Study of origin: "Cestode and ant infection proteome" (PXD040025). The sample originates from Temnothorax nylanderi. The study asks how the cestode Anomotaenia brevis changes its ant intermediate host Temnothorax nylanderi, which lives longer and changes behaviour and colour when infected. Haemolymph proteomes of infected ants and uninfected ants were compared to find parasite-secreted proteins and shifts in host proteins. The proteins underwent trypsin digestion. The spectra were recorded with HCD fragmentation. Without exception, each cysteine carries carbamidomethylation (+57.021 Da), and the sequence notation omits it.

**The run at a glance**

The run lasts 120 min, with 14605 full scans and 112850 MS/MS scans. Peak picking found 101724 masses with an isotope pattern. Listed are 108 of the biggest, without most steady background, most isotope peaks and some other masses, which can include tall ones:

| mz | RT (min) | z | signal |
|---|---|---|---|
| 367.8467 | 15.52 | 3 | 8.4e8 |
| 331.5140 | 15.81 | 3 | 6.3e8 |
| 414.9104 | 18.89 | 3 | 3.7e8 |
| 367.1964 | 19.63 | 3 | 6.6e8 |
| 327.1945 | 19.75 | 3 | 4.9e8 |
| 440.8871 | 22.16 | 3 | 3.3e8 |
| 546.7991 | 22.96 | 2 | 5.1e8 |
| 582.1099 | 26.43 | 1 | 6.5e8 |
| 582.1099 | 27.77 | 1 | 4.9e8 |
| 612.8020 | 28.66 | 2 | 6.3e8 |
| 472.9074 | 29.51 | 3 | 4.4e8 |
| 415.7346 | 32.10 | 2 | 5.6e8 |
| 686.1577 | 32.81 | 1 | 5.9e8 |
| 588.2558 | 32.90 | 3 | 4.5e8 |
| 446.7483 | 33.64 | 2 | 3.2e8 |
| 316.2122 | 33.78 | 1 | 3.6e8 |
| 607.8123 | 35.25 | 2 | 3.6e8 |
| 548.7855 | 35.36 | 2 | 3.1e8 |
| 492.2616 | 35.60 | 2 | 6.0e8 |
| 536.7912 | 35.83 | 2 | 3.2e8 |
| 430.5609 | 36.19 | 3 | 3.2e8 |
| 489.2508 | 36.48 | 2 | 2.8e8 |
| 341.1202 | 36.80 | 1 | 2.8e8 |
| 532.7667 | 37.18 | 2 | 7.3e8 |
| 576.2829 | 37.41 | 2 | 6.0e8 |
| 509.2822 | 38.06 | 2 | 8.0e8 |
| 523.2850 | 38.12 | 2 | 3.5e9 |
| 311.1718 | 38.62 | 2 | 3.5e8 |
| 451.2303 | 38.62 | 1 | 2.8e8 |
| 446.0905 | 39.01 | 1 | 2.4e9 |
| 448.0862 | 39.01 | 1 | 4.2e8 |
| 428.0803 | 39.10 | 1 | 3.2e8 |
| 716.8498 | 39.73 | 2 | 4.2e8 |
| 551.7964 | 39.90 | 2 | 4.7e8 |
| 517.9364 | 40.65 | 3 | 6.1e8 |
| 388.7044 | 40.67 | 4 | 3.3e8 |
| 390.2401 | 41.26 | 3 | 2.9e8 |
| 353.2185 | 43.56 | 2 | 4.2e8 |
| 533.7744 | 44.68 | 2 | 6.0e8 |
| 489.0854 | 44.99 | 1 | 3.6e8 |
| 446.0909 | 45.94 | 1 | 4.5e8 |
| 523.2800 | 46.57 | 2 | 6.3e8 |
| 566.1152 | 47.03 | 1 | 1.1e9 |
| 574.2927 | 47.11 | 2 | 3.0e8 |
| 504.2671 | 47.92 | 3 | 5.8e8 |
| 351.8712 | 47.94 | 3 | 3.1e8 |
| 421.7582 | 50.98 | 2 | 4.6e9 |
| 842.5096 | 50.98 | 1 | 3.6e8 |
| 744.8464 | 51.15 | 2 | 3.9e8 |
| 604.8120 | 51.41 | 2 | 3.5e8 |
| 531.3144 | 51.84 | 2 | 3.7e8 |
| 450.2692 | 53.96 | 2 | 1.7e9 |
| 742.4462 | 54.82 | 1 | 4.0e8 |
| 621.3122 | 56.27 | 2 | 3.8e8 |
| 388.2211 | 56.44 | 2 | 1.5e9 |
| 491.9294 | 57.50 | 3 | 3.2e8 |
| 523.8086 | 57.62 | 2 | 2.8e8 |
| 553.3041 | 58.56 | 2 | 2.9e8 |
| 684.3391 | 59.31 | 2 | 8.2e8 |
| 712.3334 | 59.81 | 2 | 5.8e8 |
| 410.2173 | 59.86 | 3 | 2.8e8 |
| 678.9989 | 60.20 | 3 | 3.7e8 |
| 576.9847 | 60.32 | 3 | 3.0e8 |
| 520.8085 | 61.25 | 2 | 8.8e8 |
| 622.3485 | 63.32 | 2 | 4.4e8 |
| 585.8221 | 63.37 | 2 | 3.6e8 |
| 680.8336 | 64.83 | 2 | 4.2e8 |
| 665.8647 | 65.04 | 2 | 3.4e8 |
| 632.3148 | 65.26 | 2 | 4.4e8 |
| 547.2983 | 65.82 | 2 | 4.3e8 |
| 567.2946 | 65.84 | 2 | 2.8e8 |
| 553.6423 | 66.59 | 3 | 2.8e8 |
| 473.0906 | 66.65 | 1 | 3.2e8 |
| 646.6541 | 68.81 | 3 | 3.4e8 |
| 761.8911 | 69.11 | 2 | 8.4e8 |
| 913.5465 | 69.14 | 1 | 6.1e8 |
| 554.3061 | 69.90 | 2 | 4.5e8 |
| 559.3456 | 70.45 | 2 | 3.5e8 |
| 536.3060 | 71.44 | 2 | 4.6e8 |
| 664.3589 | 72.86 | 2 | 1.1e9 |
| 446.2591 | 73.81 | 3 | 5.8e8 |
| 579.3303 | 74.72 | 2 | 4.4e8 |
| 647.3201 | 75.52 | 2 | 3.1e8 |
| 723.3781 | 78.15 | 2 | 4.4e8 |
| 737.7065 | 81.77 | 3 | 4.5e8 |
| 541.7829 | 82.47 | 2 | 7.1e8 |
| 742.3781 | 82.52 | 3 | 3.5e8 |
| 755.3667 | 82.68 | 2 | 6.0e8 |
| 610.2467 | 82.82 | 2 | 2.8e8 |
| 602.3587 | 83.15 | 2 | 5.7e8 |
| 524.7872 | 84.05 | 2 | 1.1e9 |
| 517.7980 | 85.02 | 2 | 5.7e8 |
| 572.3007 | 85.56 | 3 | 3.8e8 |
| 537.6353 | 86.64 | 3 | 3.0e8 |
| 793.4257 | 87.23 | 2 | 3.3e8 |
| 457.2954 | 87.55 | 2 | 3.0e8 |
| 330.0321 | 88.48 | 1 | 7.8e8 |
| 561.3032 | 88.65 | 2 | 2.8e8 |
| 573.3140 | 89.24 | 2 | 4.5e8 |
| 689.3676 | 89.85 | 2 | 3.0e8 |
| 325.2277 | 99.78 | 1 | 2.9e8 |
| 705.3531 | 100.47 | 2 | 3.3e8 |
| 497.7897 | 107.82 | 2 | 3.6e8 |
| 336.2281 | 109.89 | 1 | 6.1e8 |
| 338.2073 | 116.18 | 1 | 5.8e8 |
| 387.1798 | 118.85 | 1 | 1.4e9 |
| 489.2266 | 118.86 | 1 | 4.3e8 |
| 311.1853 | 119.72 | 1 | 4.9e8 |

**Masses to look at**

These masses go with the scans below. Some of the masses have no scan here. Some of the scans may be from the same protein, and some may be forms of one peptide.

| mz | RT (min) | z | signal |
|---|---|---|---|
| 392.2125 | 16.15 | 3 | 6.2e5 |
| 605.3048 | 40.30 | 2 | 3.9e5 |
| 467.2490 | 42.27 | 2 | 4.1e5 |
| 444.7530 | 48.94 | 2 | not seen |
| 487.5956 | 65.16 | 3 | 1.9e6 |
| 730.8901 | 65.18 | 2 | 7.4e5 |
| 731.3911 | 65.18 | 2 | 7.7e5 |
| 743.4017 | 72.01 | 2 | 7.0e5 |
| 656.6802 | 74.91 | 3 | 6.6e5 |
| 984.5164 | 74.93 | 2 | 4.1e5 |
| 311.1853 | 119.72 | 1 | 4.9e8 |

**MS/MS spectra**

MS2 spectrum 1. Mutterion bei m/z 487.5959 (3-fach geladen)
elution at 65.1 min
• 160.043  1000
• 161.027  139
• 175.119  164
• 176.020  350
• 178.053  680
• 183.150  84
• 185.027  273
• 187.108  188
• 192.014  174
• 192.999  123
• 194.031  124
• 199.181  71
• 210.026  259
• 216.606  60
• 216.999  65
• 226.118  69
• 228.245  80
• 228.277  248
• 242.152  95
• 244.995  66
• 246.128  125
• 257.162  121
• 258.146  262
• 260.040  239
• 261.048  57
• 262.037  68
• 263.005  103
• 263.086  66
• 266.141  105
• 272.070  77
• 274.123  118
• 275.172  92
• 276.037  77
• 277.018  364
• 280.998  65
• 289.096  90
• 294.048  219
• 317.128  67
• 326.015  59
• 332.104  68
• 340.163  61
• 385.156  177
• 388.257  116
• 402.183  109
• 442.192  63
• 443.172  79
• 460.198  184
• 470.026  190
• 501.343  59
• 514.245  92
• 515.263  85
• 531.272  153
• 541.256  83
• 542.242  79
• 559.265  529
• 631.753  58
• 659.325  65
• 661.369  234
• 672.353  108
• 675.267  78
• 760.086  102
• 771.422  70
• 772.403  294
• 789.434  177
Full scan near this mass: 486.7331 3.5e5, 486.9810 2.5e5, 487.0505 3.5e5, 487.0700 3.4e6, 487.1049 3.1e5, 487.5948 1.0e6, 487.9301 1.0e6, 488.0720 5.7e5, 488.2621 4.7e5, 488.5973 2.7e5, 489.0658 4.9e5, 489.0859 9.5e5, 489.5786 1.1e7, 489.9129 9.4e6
Peptide: KNGCVIQCLLQK
Assignment confidence: secure
Peaks accounted for:
* 226.118 = b2-NH3
* 257.162 = y2-H2O
* 258.146 = y2-NH3
* 275.172 = y2
* 317.128 = int(GCV)
* 332.104 = int(NGC)
* 388.257 = y3
* 402.183 = int(IQC)
* 442.192 = b4-H2O
* 443.172 = b4-NH3
* 460.198 = b4
* 501.343 = y4
* 515.263 = int(IQCL)
* 531.272 = a5
* 541.256 = b5-H2O
* 542.242 = b5-NH3
* 559.265 = b5
* 661.369 = y5
* 672.353 = b6
* 772.403 = y6-NH3
* 789.434 = y6

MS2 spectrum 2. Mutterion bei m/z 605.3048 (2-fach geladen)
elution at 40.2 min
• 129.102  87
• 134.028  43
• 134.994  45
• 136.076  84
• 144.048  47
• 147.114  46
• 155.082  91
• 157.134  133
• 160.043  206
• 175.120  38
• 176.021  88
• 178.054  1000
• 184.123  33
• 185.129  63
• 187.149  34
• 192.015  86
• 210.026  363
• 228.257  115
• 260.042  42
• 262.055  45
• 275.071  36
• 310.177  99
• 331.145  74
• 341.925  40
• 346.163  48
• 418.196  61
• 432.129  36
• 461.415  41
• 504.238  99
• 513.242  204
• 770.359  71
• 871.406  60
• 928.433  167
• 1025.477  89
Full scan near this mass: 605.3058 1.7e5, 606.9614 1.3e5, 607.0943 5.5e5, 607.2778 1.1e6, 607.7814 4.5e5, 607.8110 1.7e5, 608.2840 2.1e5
Peptide: AIPGTTTEEYK
Assignment confidence: secure
Peaks accounted for:
* 129.102 = y1-H2O
* 136.076 = immonium Y
* 147.114 = y1
* 157.134 = a2
* 185.129 = b2
* 310.177 = y2
* 504.238 = y9-H2O++
* 513.242 = y9++
* 770.359 = y6
* 871.406 = y7
* 928.433 = y8
* 1025.477 = y9

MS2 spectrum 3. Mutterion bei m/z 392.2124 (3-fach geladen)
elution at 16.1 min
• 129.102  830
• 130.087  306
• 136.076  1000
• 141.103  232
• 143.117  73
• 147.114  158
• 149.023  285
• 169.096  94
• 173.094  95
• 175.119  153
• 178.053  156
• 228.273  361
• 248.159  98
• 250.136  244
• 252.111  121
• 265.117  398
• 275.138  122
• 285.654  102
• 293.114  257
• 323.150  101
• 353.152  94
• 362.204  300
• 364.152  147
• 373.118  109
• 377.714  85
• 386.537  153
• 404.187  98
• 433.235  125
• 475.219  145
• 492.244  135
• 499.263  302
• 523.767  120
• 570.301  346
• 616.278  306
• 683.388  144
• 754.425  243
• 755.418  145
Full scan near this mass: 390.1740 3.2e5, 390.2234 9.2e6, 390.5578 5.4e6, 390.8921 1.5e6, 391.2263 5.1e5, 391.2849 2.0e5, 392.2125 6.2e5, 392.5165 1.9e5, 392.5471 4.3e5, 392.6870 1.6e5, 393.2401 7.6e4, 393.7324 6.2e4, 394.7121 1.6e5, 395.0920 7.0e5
Peptide: KYEALAHNTK
Assignment confidence: secure
Peaks accounted for:
* 129.102 = y1-H2O
* 130.087 = y1-NH3
* 136.076 = immonium Y
* 147.114 = y1
* 173.094 = y3-NH3++
* 248.159 = y2
* 250.136 = y4++
* 252.111 = int(HN)
* 265.117 = int(YE-CO)
* 275.138 = b2-NH3
* 285.654 = y5++
* 293.114 = int(YE)
* 323.150 = int(AHN)
* 362.204 = y3
* 364.152 = int(YEA)
* 377.714 = y7++
* 386.537 = precursor-NH3+++
* 404.187 = b3-NH3
* 433.235 = y8-H2O++
* 475.219 = b4-NH3
* 492.244 = b4
* 499.263 = y4
* 523.767 = y9++
* 570.301 = y5
* 683.388 = y6
* 754.425 = y7

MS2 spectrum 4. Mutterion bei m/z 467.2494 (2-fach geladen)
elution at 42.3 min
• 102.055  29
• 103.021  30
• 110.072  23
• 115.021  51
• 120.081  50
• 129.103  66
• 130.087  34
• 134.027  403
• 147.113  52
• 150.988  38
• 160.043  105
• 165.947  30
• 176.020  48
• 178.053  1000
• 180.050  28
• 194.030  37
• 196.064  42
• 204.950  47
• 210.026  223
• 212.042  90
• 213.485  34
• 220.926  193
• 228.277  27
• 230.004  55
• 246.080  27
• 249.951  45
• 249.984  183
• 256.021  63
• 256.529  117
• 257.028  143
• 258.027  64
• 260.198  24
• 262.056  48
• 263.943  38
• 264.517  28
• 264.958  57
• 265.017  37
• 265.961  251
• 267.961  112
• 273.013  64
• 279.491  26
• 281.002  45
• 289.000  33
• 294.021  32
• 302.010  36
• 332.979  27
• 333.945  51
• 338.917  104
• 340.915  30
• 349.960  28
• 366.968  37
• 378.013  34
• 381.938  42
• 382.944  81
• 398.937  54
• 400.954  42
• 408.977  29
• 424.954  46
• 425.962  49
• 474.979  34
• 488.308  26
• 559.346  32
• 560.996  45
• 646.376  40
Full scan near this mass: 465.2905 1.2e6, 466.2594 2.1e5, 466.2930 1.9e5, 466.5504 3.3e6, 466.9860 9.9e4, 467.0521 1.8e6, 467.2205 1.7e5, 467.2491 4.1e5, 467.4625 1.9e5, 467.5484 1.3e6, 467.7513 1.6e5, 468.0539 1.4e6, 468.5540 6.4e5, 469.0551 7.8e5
Peptide: EGTSADLLK
Assignment confidence: favoured
Peaks accounted for:
* 102.055 = a1
* 129.103 = y1-H2O
* 130.087 = y1-NH3
* 147.113 = y1
* 260.198 = y2
* 488.308 = y4
* 559.346 = y5
* 646.376 = y6

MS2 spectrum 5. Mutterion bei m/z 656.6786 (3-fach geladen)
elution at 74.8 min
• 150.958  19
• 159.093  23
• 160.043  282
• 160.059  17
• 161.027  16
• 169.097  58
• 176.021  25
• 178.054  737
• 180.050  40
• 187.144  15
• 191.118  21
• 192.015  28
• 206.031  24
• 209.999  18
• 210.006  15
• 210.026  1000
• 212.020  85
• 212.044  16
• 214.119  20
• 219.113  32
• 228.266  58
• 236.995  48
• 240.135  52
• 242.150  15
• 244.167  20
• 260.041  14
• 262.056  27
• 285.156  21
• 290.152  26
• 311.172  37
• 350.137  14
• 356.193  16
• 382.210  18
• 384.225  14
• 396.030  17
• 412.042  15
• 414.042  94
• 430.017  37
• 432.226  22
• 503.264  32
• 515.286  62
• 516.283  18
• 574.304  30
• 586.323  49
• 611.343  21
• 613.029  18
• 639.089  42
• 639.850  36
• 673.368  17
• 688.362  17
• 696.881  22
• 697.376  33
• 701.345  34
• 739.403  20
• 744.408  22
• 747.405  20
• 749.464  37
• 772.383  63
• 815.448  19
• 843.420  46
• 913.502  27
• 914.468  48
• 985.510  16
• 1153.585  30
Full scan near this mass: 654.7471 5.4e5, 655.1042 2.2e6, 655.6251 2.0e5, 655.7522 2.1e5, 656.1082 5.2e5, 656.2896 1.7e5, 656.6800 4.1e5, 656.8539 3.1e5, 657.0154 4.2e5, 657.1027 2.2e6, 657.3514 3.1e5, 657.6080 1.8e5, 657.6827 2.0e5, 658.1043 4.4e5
Peptide: FAAAAAAVAAPAAAAADAPAAEK
Assignment confidence: probable
Peaks accounted for:
* 191.118 = a2
* 219.113 = b2
* 285.156 = y6-NH3++
* 290.152 = b3
* 432.226 = b5
* 503.264 = b6
* 515.286 = y5
* 574.304 = b7
* 586.323 = y6
* 673.368 = b8
* 701.345 = y7
* 744.408 = b9
* 772.383 = y8
* 815.448 = b10
* 843.420 = y9
* 914.468 = y10
* 985.510 = y11
* 1153.585 = y13

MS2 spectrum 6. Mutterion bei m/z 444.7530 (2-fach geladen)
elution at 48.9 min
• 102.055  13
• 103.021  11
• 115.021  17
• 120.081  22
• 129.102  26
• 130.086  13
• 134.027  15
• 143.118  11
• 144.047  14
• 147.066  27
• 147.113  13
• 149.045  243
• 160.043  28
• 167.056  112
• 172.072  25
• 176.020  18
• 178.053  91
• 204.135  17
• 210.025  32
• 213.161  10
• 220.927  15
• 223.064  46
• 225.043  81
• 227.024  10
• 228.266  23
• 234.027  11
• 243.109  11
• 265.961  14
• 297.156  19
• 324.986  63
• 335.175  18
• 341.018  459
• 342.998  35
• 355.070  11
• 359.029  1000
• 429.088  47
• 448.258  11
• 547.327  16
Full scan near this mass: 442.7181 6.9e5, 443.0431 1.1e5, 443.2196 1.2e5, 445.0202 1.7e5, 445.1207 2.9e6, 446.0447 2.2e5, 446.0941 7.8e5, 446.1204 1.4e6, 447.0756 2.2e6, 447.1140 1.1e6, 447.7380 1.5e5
Peptide: GNAVVLMGK
Assignment confidence: probable
Peaks accounted for:
* 129.102 = y1-H2O
* 130.086 = y1-NH3
* 147.113 = y1
* 172.072 = b2
* 204.135 = y2
* 243.109 = b3
* 335.175 = y3
* 448.258 = y4
* 547.327 = y5

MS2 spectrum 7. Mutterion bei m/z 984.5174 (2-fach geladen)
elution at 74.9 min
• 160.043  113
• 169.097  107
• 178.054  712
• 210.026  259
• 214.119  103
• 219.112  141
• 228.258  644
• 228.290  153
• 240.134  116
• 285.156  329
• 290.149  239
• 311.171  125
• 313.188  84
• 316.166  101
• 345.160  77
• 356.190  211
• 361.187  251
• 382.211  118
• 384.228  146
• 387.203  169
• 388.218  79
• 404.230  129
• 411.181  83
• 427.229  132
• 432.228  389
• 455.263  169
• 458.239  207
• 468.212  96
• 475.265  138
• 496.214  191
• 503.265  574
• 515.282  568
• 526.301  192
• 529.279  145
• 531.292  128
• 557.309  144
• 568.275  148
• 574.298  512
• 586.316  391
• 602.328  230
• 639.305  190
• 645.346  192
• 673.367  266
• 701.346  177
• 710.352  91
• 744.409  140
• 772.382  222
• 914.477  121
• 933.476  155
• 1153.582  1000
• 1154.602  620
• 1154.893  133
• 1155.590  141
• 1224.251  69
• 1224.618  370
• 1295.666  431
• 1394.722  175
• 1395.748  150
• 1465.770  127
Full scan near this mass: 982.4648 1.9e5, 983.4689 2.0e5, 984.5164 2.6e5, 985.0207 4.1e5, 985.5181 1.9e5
The same neutral mass as scan 5, in a different charge state and at about the same time. Recurring here: scan 5's b7, b8, b9, y5, y6, y7, y8 and y13.
Peptide: FAAAAAAVAAPAAAAADAPAAEK
Assignment confidence: secure
Peaks accounted for:
* 169.097 = int(AP)
* 214.119 = int(AAA)
* 219.112 = b2
* 240.134 = int(AAP)
* 285.156 = int(AAAA)
* 290.149 = b3
* 311.171 = int(AAPA)
* 313.188 = int(AAAV)
* 361.187 = b4
* 382.211 = int(PAAAA)
* 404.230 = a5
* 432.228 = b5
* 475.265 = a6
* 503.265 = b6
* 515.282 = y5
* 574.298 = b7
* 586.316 = y6
* 673.367 = b8
* 701.346 = y7
* 744.409 = b9
* 772.382 = y8
* 1153.582 = y13
* 1224.618 = y14
* 1295.666 = y15
* 1394.722 = y16
* 1465.770 = y17

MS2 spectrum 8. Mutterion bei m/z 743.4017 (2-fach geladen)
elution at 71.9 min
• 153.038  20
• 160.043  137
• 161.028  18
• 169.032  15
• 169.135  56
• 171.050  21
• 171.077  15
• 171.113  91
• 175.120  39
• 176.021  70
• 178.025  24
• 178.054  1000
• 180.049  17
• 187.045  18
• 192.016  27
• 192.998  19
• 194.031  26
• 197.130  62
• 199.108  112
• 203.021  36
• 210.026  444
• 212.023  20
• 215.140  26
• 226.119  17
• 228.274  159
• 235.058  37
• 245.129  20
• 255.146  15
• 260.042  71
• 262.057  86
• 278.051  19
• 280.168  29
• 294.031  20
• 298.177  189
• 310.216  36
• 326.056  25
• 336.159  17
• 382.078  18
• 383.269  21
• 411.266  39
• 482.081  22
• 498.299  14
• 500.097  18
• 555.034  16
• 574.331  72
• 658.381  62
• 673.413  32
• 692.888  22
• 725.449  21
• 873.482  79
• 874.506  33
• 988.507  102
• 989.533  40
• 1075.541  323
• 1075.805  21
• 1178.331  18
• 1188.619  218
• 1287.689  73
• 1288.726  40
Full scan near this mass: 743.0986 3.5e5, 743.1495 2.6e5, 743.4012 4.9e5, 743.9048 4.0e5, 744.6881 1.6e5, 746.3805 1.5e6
Peptide: TPVLSDEAVSAIQR
Assignment confidence: secure
Peaks accounted for:
* 171.113 = a2
* 175.120 = y1
* 199.108 = b2
* 280.168 = b3-H2O
* 298.177 = b3
* 310.216 = int(PVL)
* 383.269 = a4
* 411.266 = b4
* 498.299 = b5
* 574.331 = y5
* 692.888 = y13++
* 873.482 = y8
* 988.507 = y9
* 1075.541 = y10
* 1188.619 = y11
* 1287.689 = y12

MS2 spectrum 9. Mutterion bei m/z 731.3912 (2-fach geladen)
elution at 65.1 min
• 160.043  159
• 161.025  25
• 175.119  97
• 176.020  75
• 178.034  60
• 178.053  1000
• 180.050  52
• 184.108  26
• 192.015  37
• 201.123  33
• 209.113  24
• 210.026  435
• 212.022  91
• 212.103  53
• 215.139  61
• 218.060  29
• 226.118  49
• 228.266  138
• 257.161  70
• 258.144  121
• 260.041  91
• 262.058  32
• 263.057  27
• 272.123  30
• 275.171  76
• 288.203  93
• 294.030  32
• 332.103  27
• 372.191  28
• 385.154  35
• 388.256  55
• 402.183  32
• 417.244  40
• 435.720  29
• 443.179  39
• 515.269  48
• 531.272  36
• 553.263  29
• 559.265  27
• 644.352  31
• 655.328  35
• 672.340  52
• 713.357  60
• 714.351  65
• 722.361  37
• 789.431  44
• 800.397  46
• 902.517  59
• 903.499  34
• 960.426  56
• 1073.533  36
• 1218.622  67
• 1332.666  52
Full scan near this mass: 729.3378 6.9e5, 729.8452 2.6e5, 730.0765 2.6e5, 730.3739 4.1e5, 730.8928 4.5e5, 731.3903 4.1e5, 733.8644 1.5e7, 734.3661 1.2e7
Peptide: KNGCVIQCLLQK as its M+1 isotope
Assignment confidence: secure
Peaks accounted for:
* 226.118 = b2-NH3
* 257.161 = y2-H2O
* 258.144 = y2-NH3
* 275.171 = y2
* 332.103 = int(NGC)
* 388.256 = y3
* 402.183 = int(IQC)
* 443.179 = b4-NH3
* 531.272 = a5
* 559.265 = b5
* 644.352 = y5-NH3
* 655.328 = b6-NH3
* 672.340 = b6
* 789.431 = y6
* 800.397 = b7
* 902.517 = y7
* 960.426 = b8
* 1073.533 = b9
* 1218.622 = y10
* 1332.666 = y11

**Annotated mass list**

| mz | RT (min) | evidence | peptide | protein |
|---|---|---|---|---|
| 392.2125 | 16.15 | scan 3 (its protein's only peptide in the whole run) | KYEALAHNTK | Erlin-1-like (A0A6J1Q1L6) (rests on one peptide) |
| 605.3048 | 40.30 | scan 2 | AIPGTTTEEYK | Eukaryotic translation initiation factor 4E type 3-like (A0A6J1R5Y9) |
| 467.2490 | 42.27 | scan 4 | EGTSADLLK (uncertain) | Eukaryotic translation initiation factor 4E type 3-like (A0A6J1R5Y9), if the peptide is right |
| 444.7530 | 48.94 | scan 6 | GNAVVLMGK | glutamate--cysteine ligase (A0A4S2LAR3) |
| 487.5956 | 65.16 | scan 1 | KNGCVIQCLLQK | Pheromone-binding protein Gp-9 (A0A6J1Q1S9) |
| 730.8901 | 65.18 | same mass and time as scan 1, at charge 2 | KNGCVIQCLLQK | Pheromone-binding protein Gp-9 (A0A6J1Q1S9) |
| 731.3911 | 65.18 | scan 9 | KNGCVIQCLLQK as its M+1 isotope | Pheromone-binding protein Gp-9 (A0A6J1Q1S9) |
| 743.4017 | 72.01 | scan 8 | TPVLSDEAVSAIQR | Eukaryotic translation initiation factor 4E type 3-like (A0A6J1R5Y9) |
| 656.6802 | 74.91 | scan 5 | FAAAAAAVAAPAAAAADAPAAEK | glutamate--cysteine ligase (A0A4S2LAR3) |
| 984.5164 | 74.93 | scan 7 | FAAAAAAVAAPAAAAADAPAAEK | glutamate--cysteine ligase (A0A4S2LAR3) |
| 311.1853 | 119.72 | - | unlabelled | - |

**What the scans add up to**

- Scans 2 and 8: 2 peptides of Eukaryotic translation initiation factor 4E type 3-like (LOC112465154, A0A6J1R5Y9, Temnothorax curvispinosus). These scans cover residues 19-32 and 51-61 of its 211 residues. Scan 4 may belong here too.
- Scans 5, 6 and 7: 2 peptides of glutamate--cysteine ligase (DBV15_02301, A0A4S2LAR3, Temnothorax longispinosus). These scans cover residues 49-57 and 275-297 of its 980 residues.